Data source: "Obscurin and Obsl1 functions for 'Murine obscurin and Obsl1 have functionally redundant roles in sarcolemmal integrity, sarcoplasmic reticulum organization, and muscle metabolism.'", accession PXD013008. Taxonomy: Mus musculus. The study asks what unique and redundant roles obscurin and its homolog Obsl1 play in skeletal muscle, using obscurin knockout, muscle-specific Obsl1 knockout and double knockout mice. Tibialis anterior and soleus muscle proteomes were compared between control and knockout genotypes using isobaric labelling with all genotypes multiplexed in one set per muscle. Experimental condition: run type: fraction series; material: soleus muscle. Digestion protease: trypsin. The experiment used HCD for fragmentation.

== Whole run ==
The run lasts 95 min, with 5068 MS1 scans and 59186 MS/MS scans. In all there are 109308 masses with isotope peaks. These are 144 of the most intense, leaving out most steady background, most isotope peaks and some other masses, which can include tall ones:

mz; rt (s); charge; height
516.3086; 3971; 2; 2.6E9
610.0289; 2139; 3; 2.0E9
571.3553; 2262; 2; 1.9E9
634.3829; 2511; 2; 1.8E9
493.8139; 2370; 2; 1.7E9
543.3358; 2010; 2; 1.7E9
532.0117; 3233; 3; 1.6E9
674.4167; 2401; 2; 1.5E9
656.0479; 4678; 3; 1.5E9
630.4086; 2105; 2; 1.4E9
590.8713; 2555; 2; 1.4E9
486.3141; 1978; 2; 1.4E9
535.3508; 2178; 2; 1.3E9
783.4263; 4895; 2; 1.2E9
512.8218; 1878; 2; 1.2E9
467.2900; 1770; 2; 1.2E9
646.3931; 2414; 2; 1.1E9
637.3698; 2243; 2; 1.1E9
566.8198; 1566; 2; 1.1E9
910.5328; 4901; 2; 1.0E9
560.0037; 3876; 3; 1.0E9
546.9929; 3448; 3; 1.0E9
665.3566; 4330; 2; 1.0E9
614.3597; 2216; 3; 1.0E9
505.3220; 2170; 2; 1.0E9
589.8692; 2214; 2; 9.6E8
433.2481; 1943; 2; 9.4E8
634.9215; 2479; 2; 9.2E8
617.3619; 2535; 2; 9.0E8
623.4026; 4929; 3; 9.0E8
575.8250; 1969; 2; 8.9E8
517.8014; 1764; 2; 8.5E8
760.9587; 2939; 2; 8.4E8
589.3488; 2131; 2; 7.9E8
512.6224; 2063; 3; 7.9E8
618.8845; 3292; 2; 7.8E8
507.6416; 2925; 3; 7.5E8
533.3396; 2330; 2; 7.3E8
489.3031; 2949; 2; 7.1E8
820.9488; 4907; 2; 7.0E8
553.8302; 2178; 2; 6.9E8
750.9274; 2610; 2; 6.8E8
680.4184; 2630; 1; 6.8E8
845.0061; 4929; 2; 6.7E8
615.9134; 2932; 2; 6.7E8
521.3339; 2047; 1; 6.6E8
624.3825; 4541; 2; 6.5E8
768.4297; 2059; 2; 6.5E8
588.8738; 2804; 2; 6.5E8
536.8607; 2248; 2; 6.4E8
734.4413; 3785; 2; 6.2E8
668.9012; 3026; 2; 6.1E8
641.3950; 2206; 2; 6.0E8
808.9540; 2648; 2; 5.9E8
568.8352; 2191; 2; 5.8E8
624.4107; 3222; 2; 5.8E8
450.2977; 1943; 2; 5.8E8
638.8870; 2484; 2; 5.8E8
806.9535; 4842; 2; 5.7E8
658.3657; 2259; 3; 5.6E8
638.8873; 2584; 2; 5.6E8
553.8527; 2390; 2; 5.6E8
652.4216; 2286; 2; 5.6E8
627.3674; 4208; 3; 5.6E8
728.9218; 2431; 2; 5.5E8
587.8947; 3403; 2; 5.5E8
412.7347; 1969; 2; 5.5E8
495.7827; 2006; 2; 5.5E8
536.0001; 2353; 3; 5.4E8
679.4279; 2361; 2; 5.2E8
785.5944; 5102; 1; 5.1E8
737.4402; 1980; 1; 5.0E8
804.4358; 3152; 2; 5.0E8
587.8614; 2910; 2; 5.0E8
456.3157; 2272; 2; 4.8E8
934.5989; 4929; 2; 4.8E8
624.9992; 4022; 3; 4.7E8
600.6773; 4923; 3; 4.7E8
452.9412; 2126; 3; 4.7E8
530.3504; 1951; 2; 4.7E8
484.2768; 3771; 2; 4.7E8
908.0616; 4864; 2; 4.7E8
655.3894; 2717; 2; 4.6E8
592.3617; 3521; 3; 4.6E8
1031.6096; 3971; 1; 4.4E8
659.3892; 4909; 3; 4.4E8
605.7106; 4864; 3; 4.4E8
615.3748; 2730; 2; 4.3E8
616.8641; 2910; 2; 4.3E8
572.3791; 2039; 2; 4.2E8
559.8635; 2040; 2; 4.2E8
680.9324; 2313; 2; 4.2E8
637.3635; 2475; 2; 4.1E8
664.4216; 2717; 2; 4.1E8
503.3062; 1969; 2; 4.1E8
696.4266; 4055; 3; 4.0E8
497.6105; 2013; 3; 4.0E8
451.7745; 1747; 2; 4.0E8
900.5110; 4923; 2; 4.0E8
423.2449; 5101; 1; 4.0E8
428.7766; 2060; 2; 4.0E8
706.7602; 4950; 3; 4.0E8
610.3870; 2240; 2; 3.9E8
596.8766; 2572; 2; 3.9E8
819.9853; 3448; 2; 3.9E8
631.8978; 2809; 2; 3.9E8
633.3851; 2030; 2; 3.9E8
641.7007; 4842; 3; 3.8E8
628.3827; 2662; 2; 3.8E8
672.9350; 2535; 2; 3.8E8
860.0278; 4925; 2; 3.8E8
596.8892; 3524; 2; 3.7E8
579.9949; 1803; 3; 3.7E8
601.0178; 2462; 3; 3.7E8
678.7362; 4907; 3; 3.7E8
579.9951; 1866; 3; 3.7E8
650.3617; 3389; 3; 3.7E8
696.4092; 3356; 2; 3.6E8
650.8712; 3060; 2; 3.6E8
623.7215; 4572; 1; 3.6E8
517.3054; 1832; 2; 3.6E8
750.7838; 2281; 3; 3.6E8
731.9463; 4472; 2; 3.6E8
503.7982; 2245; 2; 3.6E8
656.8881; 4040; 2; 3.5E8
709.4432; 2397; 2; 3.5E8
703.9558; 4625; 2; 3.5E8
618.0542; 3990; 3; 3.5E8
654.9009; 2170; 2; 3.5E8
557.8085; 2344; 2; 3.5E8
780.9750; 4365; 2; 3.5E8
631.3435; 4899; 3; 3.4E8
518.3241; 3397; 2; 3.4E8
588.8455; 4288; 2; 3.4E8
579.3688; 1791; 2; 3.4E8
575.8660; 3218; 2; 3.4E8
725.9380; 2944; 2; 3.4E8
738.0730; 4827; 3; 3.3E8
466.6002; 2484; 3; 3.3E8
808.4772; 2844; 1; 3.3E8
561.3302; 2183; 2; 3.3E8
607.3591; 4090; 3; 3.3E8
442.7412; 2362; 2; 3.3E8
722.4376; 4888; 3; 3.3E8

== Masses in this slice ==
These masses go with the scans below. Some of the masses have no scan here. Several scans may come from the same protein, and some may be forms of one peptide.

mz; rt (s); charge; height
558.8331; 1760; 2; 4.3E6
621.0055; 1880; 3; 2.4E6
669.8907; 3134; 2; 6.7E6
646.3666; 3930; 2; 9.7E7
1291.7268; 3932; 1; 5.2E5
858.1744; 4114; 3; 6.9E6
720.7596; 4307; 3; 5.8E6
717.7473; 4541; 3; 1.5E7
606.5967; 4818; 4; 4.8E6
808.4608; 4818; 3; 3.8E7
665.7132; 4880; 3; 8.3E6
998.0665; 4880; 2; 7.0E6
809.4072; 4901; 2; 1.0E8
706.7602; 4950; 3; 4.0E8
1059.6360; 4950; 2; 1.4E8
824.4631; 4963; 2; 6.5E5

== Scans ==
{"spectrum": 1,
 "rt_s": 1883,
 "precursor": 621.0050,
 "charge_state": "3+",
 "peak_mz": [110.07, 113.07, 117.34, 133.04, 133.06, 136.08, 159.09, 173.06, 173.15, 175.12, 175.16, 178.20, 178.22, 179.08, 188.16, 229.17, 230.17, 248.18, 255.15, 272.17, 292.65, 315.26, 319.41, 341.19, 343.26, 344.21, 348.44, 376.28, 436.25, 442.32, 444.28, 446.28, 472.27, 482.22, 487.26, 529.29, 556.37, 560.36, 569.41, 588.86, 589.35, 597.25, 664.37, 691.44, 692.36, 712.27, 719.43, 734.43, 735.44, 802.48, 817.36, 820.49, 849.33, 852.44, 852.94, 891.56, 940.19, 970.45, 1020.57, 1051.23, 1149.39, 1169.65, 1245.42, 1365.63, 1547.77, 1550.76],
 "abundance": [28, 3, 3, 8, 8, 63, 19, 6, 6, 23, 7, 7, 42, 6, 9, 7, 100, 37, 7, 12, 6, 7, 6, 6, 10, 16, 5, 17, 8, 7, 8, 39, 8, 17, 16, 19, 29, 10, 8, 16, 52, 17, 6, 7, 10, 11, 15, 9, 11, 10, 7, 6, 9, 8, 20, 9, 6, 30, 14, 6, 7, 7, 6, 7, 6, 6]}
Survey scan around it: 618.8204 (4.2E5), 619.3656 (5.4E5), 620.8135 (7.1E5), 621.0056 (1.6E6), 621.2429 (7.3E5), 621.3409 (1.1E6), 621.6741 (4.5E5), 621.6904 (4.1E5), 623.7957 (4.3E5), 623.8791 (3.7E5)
First choice: (+229.16)-NQGYYDYVK(+229.16)PR, confident, 99%
Protein: 2-oxoglutarate dehydrogenase complex component E1 (Ogdh, Q60597)
Fragment ions: 136.08 (immonium Y); 175.12 (y1); 230.17 (whole tag); 255.15 (y2-NH3); 272.17 (y2); 344.21 (b1); 444.28 (a2); 446.28 (y5^2); 472.27 (b2); 529.29 (b3); 692.36 (b4); 891.56 (y5); 970.45 (b6); 1169.65 (y7)

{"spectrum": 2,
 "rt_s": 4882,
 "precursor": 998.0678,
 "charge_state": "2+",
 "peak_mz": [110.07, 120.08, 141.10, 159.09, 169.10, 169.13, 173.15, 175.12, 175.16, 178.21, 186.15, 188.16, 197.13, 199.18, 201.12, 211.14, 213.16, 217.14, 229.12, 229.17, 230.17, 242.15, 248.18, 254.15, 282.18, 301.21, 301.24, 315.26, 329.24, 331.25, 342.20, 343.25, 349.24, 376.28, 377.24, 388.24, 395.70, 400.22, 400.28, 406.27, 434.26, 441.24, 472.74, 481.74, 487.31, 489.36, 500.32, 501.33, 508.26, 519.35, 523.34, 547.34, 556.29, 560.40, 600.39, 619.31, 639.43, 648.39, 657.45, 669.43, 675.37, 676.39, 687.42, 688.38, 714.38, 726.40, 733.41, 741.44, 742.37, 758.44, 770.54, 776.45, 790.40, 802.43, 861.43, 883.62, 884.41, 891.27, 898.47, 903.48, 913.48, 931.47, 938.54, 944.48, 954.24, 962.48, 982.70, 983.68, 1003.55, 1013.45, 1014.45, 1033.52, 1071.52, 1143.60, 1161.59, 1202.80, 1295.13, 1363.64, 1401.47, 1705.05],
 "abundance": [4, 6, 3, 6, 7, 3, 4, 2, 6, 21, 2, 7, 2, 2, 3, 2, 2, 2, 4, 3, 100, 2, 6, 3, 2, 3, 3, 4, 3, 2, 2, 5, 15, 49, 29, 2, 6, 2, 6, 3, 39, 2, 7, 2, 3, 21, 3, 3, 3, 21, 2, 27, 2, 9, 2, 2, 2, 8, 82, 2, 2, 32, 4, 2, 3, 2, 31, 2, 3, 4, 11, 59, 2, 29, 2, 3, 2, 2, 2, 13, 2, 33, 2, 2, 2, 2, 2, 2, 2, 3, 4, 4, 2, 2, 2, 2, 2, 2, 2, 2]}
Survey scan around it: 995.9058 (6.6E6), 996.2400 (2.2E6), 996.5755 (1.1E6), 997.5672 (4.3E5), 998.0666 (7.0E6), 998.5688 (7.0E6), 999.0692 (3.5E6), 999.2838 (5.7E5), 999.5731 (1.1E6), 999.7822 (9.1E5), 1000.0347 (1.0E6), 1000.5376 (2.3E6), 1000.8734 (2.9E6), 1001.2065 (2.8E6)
First choice: (+229.16)-FGLEGC(+47.98)EVLIPALK(+229.16), fairly confident, 90%
Protein: 2-oxoglutarate dehydrogenase complex component E1 (Ogdh, Q60597)
Fragment ions: 120.08 (immonium F); 141.10 (PA-CO internal); 169.10 (PA internal); 201.12 (EV-CO internal); 211.14 (IP internal); 213.16 (VL internal); 229.12 (EV internal); 230.17 (whole tag); 282.18 (IPA internal); 342.20 (EVL internal); 349.24 (a1); 376.28 (y1); 377.24 (b1); 406.27 (a2); 434.26 (b2); 489.36 (y2); 519.35 (a3); 547.34 (b3); 560.40 (y3); 648.39 (a4); 657.45 (y4); 676.39 (b4); 733.41 (b5); 770.54 (y5); 883.62 (y6); 884.41 (b6); 982.70 (y7); 1013.45 (b7); 1014.45 (b7 13C)

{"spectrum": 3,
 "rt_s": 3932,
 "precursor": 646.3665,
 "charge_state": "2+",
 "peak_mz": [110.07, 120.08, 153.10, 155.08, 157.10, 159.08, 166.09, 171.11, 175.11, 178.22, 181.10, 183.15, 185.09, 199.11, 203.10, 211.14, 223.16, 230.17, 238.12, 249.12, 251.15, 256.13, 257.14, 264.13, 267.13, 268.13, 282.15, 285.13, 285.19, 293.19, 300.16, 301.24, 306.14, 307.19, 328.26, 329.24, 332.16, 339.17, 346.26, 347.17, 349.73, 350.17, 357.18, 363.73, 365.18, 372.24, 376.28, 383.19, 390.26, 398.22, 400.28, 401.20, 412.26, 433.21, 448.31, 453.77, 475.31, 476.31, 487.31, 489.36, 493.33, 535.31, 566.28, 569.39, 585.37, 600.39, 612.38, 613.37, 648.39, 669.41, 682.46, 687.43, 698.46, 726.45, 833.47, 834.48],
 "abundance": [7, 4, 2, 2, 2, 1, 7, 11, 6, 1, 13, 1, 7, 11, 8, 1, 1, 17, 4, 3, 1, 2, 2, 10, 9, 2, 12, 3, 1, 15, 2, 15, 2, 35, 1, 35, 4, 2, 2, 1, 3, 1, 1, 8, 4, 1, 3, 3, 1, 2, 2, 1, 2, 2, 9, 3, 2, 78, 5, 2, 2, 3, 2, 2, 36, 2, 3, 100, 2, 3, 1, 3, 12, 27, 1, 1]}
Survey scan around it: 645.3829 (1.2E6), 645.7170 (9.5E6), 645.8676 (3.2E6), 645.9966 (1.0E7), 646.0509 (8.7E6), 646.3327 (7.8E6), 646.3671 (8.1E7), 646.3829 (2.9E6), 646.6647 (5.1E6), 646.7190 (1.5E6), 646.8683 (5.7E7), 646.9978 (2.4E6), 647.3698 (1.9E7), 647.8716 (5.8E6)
First choice: (+229.16)-VFHLPTTTF, confident, 99%
Protein: 2-oxoglutarate dehydrogenase complex component E1 (Ogdh, Q60597)
Fragment ions: 110.07 (immonium H); 120.08 (immonium F); 166.09 (y1); 171.11 (PT-CO internal); 175.11 (TT-CO internal); 181.10 (PT-H2O internal); 183.15 (LP-CO internal); 185.09 (TT-H2O internal); 199.11 (PT internal); 203.10 (TT internal); 211.14 (LP internal); 223.16 (HL-CO internal); 230.17 (whole tag); 249.12 (y2-H2O); 251.15 (HL internal); 257.14 (FH-CO internal); 267.13 (y2); 282.15 (PTT-H2O internal); 285.13 (FH internal); 300.16 (PTT internal); 301.24 (a1); 329.24 (b1); 350.17 (y3-H2O); 363.73 (b4^2); 398.22 (FHL internal); 401.20 (PTTT internal); 412.26 (b5^2); 448.31 (a2); 453.77 (b6-H2O^2); 476.31 (b2); 566.28 (y5); 585.37 (a3); 613.37 (b3); 698.46 (a4); 726.45 (b4)

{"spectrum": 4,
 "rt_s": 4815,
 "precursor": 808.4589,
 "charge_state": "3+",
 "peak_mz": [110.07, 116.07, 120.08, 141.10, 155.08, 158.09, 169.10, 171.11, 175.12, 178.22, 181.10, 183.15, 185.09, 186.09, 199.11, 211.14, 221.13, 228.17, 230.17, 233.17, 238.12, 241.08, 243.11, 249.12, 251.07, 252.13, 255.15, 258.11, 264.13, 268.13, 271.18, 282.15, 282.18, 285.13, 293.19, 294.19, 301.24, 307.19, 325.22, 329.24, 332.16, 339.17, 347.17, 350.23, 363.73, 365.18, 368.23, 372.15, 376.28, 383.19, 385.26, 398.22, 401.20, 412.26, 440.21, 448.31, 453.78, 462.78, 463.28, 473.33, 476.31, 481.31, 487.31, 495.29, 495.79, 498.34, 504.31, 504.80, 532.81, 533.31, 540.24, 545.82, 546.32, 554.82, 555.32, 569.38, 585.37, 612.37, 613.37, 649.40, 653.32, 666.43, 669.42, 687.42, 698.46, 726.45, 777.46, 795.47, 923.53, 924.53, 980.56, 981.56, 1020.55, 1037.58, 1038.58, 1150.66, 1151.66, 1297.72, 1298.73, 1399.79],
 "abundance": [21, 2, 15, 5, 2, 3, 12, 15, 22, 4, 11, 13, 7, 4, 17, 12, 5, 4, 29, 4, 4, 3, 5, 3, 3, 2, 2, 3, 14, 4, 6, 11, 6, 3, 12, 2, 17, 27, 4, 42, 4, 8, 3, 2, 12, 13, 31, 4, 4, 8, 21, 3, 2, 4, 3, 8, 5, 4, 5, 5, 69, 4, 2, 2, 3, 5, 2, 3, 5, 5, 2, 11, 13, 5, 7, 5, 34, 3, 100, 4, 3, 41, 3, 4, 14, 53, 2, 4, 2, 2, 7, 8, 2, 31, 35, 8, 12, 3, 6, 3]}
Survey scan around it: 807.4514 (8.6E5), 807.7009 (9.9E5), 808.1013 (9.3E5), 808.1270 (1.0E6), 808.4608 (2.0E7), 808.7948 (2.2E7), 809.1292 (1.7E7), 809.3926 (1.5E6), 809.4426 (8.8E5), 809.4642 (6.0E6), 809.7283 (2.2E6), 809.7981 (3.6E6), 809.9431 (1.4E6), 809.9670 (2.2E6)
Compared with scan 3, this peptide measures about 1131.64 Da heavier. Shared peaks include scan 3's b1, b2, b3, b4, b4^2 and b5^2. Moved by the same mass: scan 3's y1 to 1297.72 (y12 here).
First choice: (+229.16)-VFHLPTTTFIGGQEPALPLR, confident, 99%
Protein: 2-oxoglutarate dehydrogenase complex component E1 (Ogdh, Q60597)
Fragment ions: 110.07 (immonium H); 120.08 (immonium F); 141.10 (PA-CO internal); 158.09 (y1-NH3); 169.10 (PA internal); 171.11 (IG internal); 175.12 (y1); 181.10 (PT-H2O internal); 183.15 (LP-CO internal); 186.09 (GQ internal); 199.11 (PT internal); 211.14 (LP internal); 221.13 (TF-CO internal); 230.17 (whole tag); 243.11 (GGQ internal); 249.12 (TF internal); 258.11 (QE internal); 271.18 (y2-NH3); 282.18 (PAL internal); 285.13 (FH internal); 301.24 (a1); 307.19 (b3^2); 329.24 (b1); 363.73 (b4^2); 368.23 (y3-NH3); 372.15 (GGQE internal); 385.26 (y3); 398.22 (FHL internal); 401.20 (PTTT internal); 412.26 (b5^2); 448.31 (a2); 453.78 (b6-H2O^2); 462.78 (b6^2); 463.28 (b6^2 13C); 476.31 (b2); 481.31 (y4-NH3); 498.34 (y4); 554.82 (b8-H2O^2); 555.32 (b8-H2O^2 13C); 569.38 (y5); 585.37 (a3); 613.37 (b3); 649.40 (y6-NH3); 666.43 (y6); 698.46 (a4); 726.45 (b4); 777.46 (y7-H2O); 795.47 (y7); 923.53 (y8); 924.53 (y8 13C); 980.56 (y9); 981.56 (y9 13C); 1020.55 (y10-NH3); 1037.58 (y10); 1038.58 (y10 13C); 1150.66 (y11); 1151.66 (y11 13C); 1297.72 (y12)

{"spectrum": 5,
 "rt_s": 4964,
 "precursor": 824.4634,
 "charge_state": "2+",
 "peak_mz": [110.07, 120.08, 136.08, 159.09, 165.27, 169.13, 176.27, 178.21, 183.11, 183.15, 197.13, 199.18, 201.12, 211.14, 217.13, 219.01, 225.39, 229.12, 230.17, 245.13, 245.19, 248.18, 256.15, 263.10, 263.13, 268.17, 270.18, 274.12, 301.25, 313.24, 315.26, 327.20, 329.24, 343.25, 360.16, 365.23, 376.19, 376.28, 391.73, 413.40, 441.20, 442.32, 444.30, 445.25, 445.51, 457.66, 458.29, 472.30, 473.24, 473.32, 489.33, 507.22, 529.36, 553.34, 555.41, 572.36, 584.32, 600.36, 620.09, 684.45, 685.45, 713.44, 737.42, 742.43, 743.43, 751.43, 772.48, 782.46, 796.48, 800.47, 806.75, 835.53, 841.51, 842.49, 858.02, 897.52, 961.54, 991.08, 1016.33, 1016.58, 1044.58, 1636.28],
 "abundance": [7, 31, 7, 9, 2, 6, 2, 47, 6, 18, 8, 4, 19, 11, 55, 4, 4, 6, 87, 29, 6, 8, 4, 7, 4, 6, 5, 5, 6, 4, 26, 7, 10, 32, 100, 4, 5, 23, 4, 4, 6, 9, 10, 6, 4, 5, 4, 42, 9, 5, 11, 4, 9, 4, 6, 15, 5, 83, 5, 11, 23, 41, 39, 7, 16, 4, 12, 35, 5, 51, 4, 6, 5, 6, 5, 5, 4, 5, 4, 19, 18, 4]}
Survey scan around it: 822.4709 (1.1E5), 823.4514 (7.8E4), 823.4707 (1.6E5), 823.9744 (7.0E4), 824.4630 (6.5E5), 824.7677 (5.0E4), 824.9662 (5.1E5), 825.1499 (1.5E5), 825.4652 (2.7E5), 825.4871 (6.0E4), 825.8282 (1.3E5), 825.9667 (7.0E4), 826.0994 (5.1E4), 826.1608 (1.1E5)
First choice: (+229.16)-IEQLSPFPFDLL, leaning, 80% / (+229.16)-LEQISPFPFDLI, doubtful, 20%
Protein: 2-oxoglutarate dehydrogenase complex component E1 (Ogdh, Q60597)
Fragment ions (top candidate): 120.08 (immonium F); 230.17 (whole tag); 245.19 (y2); 315.26 (a1); 343.25 (b1); 360.16 (PFD internal); 376.19 (FDL internal); 444.30 (a2); 445.25 (LSPF internal); 472.30 (b2); 473.24 (PFDL internal); 507.22 (FPFD internal); 572.36 (a3); 600.36 (b3); 685.45 (a4); 713.44 (b4); 772.48 (a5); 782.46 (b5-H2O); 800.47 (b5); 897.52 (b6); 1044.58 (b7)

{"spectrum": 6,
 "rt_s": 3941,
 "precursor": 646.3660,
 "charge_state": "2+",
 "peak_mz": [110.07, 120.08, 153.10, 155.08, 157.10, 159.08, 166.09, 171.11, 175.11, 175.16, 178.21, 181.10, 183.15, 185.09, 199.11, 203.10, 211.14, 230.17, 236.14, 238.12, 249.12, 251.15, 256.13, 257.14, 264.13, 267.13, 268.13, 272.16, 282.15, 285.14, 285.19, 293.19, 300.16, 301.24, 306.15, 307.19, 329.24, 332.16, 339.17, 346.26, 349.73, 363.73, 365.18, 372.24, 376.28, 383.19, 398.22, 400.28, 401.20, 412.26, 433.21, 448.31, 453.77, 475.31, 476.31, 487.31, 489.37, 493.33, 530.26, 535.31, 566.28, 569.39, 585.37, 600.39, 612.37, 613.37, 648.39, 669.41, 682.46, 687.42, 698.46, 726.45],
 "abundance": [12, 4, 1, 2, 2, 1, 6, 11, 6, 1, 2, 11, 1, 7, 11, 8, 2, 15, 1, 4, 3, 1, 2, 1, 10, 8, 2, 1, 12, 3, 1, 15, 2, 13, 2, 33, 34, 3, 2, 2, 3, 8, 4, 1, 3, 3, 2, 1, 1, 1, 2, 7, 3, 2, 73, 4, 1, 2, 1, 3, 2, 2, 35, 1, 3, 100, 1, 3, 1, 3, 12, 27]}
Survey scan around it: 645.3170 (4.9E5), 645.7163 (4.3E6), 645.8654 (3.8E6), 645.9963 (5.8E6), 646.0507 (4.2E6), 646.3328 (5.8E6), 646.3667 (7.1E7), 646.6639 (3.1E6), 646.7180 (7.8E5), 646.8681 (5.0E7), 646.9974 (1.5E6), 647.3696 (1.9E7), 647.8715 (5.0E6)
Same precursor as scan 3 and at about the same time. The peaks in common include that scan's b2, b3, b4, b4^2, b5^2, y1, y2 and y5.
First choice: (+229.16)-VFHLPTTTF, confident, 99%
Protein: 2-oxoglutarate dehydrogenase complex component E1 (Ogdh, Q60597)
Fragment ions: 110.07 (immonium H); 120.08 (immonium F); 166.09 (y1); 171.11 (PT-CO internal); 175.11 (TT-CO internal); 181.10 (PT-H2O internal); 183.15 (LP-CO internal); 185.09 (TT-H2O internal); 199.11 (PT internal); 203.10 (TT internal); 211.14 (LP internal); 230.17 (whole tag); 249.12 (y2-H2O); 251.15 (HL internal); 257.14 (FH-CO internal); 267.13 (y2); 282.15 (PTT-H2O internal); 285.14 (FH internal); 300.16 (PTT internal); 301.24 (a1); 329.24 (b1); 363.73 (b4^2); 398.22 (FHL internal); 401.20 (PTTT internal); 412.26 (b5^2); 448.31 (a2); 453.77 (b6-H2O^2); 476.31 (b2); 566.28 (y5); 585.37 (a3); 613.37 (b3); 698.46 (a4); 726.45 (b4)

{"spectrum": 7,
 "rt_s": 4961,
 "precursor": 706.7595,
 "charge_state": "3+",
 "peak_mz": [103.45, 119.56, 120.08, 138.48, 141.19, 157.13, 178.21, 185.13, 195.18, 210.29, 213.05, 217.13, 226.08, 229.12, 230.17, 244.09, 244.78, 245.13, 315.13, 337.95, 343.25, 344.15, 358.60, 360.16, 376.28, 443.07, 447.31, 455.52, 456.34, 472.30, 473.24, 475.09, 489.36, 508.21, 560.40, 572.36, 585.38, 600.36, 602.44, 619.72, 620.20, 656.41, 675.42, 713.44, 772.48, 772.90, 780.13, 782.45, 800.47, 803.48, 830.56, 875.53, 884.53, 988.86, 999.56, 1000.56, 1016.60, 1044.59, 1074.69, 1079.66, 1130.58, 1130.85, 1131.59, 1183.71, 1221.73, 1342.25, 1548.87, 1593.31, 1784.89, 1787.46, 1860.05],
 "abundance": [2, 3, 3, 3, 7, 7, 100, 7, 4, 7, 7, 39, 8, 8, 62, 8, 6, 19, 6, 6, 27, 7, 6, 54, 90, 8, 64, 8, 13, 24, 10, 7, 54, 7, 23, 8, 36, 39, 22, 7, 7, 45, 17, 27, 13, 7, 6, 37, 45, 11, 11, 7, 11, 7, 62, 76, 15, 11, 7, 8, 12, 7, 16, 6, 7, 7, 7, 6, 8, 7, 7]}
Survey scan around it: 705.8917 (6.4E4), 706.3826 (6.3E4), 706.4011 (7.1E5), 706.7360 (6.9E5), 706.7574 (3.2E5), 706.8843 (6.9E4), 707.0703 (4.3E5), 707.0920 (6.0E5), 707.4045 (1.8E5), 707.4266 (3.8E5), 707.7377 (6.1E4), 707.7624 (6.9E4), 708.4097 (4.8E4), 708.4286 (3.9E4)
First choice: (+229.16)-IEQLSPFPFDLLLK(+229.16), confident, 99%
Protein: 2-oxoglutarate dehydrogenase complex component E1 (Ogdh, Q60597)
Fragment ions: 120.08 (immonium F); 230.17 (whole tag); 343.25 (b1); 360.16 (PFD internal); 376.28 (y1); 472.30 (b2); 473.24 (PFDL internal); 489.36 (y2); 572.36 (a3); 600.36 (b3); 602.44 (y3); 713.44 (b4); 772.48 (a5); 782.45 (b5-H2O); 800.47 (b5); 830.56 (y5); 1016.60 (a7); 1044.59 (b7); 1074.69 (y7); 1221.73 (y8)
Probably co-isolated: (+229.16)-LLEALDDMLAQDIAK(+229.16)/3 at m/z 706.40, with 447.31 (y2); 456.34 (b2); 560.40 (y3); 585.38 (b3); 675.42 (y4); 803.48 (y5); 884.53 (b6); 999.56 (b7)

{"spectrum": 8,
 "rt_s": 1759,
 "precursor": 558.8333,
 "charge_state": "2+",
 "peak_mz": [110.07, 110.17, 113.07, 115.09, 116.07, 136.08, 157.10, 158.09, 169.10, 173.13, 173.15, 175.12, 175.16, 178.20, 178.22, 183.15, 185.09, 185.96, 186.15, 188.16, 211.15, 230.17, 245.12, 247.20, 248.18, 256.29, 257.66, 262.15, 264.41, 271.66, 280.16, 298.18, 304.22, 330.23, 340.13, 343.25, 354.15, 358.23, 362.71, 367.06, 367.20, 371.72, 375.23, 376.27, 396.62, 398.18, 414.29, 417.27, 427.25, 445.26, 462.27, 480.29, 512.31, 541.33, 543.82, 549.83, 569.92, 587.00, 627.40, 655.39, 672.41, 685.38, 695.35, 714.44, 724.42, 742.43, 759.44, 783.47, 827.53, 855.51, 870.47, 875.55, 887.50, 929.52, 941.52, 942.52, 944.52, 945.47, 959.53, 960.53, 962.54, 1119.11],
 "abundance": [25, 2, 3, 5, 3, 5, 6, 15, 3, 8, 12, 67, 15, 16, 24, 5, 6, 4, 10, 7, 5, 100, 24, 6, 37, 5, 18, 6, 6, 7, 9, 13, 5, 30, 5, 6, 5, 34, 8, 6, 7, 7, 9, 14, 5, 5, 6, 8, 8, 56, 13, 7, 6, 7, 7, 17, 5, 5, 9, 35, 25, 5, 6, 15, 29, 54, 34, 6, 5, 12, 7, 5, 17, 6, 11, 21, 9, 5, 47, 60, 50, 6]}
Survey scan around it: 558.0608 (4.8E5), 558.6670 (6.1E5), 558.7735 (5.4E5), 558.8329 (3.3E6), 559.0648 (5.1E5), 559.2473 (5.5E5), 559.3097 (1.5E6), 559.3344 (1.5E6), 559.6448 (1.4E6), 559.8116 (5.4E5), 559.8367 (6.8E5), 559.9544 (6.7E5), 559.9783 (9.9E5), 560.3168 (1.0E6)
First choice: (+229.16)-QSPLSLSR, confident, 99%
Protein: 2-oxoglutarate dehydrogenase complex component E1 (Ogdh, Q60597)
Fragment ions: 158.09 (y1-NH3); 175.12 (y1); 230.17 (whole tag); 245.12 (y2-NH3); 262.15 (y2); 280.16 (SPL-H2O internal); 298.18 (SPL internal); 330.23 (a1); 358.23 (b1); 375.23 (y3); 417.27 (a2); 427.25 (b2-H2O); 445.26 (b2); 462.27 (y4); 549.83 (parent-H2O^2); 627.40 (a4); 655.39 (b4); 672.41 (y6); 714.44 (a5); 724.42 (b5-H2O); 742.43 (b5); 759.44 (y7); 855.51 (b6)

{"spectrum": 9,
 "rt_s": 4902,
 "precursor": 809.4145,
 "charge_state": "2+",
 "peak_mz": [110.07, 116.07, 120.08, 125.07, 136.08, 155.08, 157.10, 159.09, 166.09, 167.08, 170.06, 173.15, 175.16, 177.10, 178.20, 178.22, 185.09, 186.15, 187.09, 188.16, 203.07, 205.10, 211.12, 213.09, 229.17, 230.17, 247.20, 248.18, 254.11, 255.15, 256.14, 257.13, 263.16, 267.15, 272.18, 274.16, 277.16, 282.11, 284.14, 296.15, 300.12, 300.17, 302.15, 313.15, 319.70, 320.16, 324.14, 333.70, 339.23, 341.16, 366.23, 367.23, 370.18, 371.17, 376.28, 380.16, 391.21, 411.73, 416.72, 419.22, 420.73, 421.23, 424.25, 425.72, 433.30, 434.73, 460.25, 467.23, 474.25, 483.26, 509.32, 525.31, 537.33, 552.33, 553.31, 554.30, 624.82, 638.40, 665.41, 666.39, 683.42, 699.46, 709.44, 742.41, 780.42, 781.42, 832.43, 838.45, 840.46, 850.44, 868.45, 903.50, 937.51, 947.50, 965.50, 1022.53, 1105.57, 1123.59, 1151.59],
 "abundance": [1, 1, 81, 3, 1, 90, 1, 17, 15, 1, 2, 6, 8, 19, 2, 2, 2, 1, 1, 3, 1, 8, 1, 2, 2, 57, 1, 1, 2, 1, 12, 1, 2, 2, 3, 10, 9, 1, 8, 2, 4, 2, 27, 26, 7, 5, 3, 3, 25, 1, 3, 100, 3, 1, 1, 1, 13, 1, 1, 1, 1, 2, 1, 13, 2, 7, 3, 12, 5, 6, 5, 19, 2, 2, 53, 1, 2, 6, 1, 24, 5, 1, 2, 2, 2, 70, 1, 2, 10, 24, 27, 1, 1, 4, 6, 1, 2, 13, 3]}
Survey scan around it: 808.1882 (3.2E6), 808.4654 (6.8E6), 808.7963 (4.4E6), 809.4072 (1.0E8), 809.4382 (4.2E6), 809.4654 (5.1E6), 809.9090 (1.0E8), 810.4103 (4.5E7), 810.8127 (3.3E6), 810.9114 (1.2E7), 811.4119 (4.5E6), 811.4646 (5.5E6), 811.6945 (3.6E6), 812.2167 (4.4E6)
First choice: (+229.16)-HWLDSPWPGFF, fairly confident, 90%
Protein: 2-oxoglutarate dehydrogenase complex component E1 (Ogdh, Q60597)
Fragment ions: 110.07 (immonium H); 120.08 (immonium F); 155.08 (PG internal); 157.10 (SP-CO internal); 159.09 (immonium W); 166.09 (y1); 167.08 (SP-H2O internal); 177.10 (GF-CO internal); 185.09 (SP internal); 203.07 (DS internal); 205.10 (GF internal); 230.17 (whole tag); 256.14 (PW-CO internal); 272.18 (WL-CO internal); 282.11 (DSP-H2O internal); 284.14 (PW internal); 300.12 (DSP internal); 300.17 (WL internal); 302.15 (PGF internal); 313.15 (y2); 339.23 (a1); 341.16 (WPG internal); 367.23 (b1); 370.18 (y3); 371.17 (SPW internal); 425.72 (b5-H2O^2); 434.73 (b5^2); 467.23 (y4); 474.25 (b6-H2O^2); 483.26 (b6^2); 525.31 (a2); 553.31 (b2); 624.82 (b8^2); 638.40 (a3); 666.39 (b3); 781.42 (b4); 840.46 (a5); 850.44 (b5-H2O); 868.45 (b5); 937.51 (a6); 947.50 (b6-H2O); 965.50 (b6); 1123.59 (a7); 1151.59 (b7)

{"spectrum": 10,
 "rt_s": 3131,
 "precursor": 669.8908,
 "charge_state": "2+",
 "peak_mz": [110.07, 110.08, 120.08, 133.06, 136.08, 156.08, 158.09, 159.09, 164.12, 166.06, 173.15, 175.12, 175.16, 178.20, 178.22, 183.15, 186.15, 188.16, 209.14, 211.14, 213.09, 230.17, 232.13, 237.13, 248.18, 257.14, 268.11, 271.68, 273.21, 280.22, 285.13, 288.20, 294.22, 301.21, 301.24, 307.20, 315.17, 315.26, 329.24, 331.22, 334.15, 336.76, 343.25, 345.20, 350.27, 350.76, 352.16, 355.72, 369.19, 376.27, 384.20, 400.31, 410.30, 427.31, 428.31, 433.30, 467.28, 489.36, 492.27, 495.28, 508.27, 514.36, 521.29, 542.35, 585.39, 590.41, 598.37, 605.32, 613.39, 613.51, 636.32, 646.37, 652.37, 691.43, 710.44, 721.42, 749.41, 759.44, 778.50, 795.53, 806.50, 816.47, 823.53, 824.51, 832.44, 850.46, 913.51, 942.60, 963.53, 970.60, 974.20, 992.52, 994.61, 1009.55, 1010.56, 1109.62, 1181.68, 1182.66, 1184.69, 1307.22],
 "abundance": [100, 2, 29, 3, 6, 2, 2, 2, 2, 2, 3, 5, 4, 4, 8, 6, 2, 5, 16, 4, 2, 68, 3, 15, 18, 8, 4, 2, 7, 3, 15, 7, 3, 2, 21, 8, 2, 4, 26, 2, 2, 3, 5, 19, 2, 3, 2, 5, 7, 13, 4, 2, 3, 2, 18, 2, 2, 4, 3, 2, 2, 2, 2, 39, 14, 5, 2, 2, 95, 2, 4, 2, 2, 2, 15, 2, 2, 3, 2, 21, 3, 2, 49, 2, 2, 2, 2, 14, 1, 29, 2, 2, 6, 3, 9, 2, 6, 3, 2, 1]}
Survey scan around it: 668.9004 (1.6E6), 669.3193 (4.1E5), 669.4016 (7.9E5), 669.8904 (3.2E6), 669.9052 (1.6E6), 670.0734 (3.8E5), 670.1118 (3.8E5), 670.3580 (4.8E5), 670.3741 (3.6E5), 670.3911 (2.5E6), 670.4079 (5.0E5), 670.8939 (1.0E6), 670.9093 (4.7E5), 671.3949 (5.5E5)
First choice: (+229.16)-VVNAPIFHVN, confident, 99%
Protein: 2-oxoglutarate dehydrogenase complex component E1 (Ogdh, Q60597)
Fragment ions: 110.07 (immonium H); 120.08 (immonium F); 133.06 (y1); 183.15 (PI-CO internal); 209.14 (HV-CO internal); 211.14 (PI internal); 230.17 (whole tag); 232.13 (y2); 237.13 (HV internal); 257.14 (FH-CO internal); 285.13 (FH internal); 301.24 (a1); 315.17 (y5^2); 329.24 (b1); 352.16 (y3-NH3); 369.19 (y3); 384.20 (FHV internal); 400.31 (a2); 410.30 (b2-H2O); 428.31 (b2); 514.36 (a3); 542.35 (b3); 585.39 (a4); 613.39 (b4); 710.44 (b5); 795.53 (a6); 806.50 (b6-NH3); 823.53 (b6); 942.60 (a7); 970.60 (b7)

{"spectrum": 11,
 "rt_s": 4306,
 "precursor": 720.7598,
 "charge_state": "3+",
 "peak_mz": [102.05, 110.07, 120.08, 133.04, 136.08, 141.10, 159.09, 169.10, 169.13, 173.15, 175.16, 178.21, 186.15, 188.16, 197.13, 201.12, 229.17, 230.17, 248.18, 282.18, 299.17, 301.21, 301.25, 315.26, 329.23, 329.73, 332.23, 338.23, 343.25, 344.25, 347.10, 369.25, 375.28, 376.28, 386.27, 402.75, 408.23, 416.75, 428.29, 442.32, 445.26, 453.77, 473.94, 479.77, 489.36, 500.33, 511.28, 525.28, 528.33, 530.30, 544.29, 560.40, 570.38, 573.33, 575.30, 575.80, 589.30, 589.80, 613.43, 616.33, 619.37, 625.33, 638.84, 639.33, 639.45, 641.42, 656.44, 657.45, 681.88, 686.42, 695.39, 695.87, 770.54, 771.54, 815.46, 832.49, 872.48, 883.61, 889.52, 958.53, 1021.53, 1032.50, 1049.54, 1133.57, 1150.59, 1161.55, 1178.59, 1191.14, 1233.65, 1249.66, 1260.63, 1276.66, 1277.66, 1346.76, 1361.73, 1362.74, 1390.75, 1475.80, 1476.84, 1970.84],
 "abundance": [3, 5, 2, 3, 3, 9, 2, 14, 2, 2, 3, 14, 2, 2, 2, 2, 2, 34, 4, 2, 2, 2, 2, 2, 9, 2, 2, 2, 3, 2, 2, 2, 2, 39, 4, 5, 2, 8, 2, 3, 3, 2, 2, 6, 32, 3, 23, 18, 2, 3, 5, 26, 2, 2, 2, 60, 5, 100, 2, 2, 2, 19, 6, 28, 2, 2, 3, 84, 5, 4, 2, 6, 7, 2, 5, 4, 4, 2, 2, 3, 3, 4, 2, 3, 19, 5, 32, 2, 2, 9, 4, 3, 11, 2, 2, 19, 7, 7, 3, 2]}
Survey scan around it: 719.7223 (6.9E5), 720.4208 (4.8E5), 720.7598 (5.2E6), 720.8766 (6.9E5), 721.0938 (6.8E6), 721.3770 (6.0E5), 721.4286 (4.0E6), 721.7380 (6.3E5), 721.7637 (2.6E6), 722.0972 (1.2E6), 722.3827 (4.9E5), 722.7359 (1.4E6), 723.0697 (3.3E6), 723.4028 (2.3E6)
Compared with scan 2, the neutral mass is about 165.14 Da heavier. Recurring here: scan 2's y1, y2, y3 and y4. Moved by the same mass: scan 2's b6 to 1049.54 (b7 here), b7 to 1178.59 (b8 here).
First choice: (+229.16)-RFGLEGC(+57.02)EVLIPALK(+229.16), confident, 99%
Protein: 2-oxoglutarate dehydrogenase complex component E1 (Ogdh, Q60597)
Fragment ions: 102.05 (immonium E); 120.08 (immonium F); 133.04 (immonium C(cam)); 141.10 (PA-CO internal); 169.10 (PA internal); 230.17 (whole tag); 282.18 (IPA internal); 329.23 (y4^2); 376.28 (y1); 386.27 (b1); 408.23 (b5-NH3^2); 416.75 (b5^2); 445.26 (b6^2); 489.36 (y2); 525.28 (b7^2); 560.40 (y3); 573.33 (b3-NH3); 589.80 (b8^2); 639.33 (b9^2); 657.45 (y4); 686.42 (b4-NH3); 695.87 (b10^2); 815.46 (b5-NH3); 832.49 (b5); 872.48 (b6-NH3); 889.52 (b6); 1049.54 (b7); 1150.59 (a8); 1161.55 (b8-NH3); 1178.59 (b8); 1249.66 (a9); 1260.63 (b9-NH3); 1277.66 (b9)

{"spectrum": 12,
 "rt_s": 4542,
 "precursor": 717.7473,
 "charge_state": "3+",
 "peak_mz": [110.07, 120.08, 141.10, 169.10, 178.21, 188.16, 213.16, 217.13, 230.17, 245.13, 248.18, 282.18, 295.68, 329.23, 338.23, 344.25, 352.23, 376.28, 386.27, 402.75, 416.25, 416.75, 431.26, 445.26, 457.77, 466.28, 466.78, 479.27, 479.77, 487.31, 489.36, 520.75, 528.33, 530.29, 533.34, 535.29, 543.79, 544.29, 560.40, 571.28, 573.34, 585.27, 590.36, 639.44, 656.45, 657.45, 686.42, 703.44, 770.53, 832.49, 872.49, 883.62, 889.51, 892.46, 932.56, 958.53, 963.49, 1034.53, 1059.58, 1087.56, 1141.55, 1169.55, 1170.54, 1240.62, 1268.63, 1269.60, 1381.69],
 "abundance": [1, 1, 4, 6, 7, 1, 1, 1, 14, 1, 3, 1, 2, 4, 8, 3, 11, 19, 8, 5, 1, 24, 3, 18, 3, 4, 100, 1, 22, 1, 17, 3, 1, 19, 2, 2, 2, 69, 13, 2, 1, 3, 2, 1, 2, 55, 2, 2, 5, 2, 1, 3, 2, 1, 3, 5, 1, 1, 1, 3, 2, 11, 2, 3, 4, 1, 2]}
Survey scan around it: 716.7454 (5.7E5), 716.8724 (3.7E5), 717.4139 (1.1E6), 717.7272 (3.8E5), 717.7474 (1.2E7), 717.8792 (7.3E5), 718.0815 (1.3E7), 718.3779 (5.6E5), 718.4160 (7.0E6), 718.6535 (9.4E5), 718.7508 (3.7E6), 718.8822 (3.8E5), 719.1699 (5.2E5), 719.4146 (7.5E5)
Relative to scan 11, the neutral mass is about 9.04 Da lighter. The peaks in common include scan 11's b5^2, b6, b6^2, y1, y2, y3, y4 and y4^2. Shifted by that mass, divided by the ion's charge: that scan's b7^2 to 520.75, b8 to 1169.55, b8^2 to 585.27.
First choice: (+229.16)-RFGLEGC(+47.98)EVLIPALK(+229.16), fairly confident, 90%
Protein: 2-oxoglutarate dehydrogenase complex component E1 (Ogdh, Q60597)
Fragment ions: 120.08 (immonium F); 141.10 (PA-CO internal); 169.10 (PA internal); 213.16 (VL internal); 230.17 (whole tag); 282.18 (IPA internal); 295.68 (b3^2); 329.23 (y4^2); 352.23 (b4^2); 376.28 (y1); 386.27 (b1); 416.75 (b5^2); 445.26 (b6^2); 489.36 (y2); 520.75 (b7^2); 533.34 (b2); 560.40 (y3); 573.34 (b3-NH3); 585.27 (b8^2); 590.36 (b3); 639.44 (y4-H2O); 657.45 (y4); 686.42 (b4-NH3); 703.44 (b4); 770.53 (y5); 832.49 (b5); 883.62 (y6); 889.51 (b6); 1141.55 (a8); 1169.55 (b8); 1381.69 (b10)

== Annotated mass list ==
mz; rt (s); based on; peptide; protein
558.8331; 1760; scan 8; (+229.16)-QSPLSLSR; Ogdh
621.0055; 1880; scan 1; (+229.16)-NQGYYDYVK(+229.16)PR; Ogdh
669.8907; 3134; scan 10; (+229.16)-VVNAPIFHVN; Ogdh
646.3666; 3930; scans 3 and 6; (+229.16)-VFHLPTTTF; Ogdh
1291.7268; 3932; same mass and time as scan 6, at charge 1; (+229.16)-VFHLPTTTF; Ogdh
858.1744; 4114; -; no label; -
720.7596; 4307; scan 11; (+229.16)-RFGLEGC(+57.02)EVLIPALK(+229.16); Ogdh
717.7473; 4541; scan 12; (+229.16)-RFGLEGC(+47.98)EVLIPALK(+229.16); Ogdh
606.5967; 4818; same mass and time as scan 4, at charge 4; (+229.16)-VFHLPTTTFIGGQEPALPLR; Ogdh
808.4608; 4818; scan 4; (+229.16)-VFHLPTTTFIGGQEPALPLR; Ogdh
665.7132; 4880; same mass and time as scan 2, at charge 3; (+229.16)-FGLEGC(+47.98)EVLIPALK(+229.16); Ogdh
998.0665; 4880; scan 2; (+229.16)-FGLEGC(+47.98)EVLIPALK(+229.16); Ogdh
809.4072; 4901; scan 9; (+229.16)-HWLDSPWPGFF; Ogdh
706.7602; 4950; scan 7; (+229.16)-IEQLSPFPFDLLLK(+229.16); Ogdh
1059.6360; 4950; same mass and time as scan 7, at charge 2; (+229.16)-IEQLSPFPFDLLLK(+229.16); Ogdh
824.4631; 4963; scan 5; (+229.16)-IEQLSPFPFDLL (I or L uncertain); Ogdh

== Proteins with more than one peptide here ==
- Scans 1, 2, 3, 4, 5, 6, 7, 8, 9, 10, 11 and 12: 10 peptides of 2-oxoglutarate dehydrogenase complex component E1 (Ogdh, Q60597). These scans cover residues 94-101, 185-204, 277-291, 467-476, 583-593, 930-943 and 962-972 of its 1023 residues.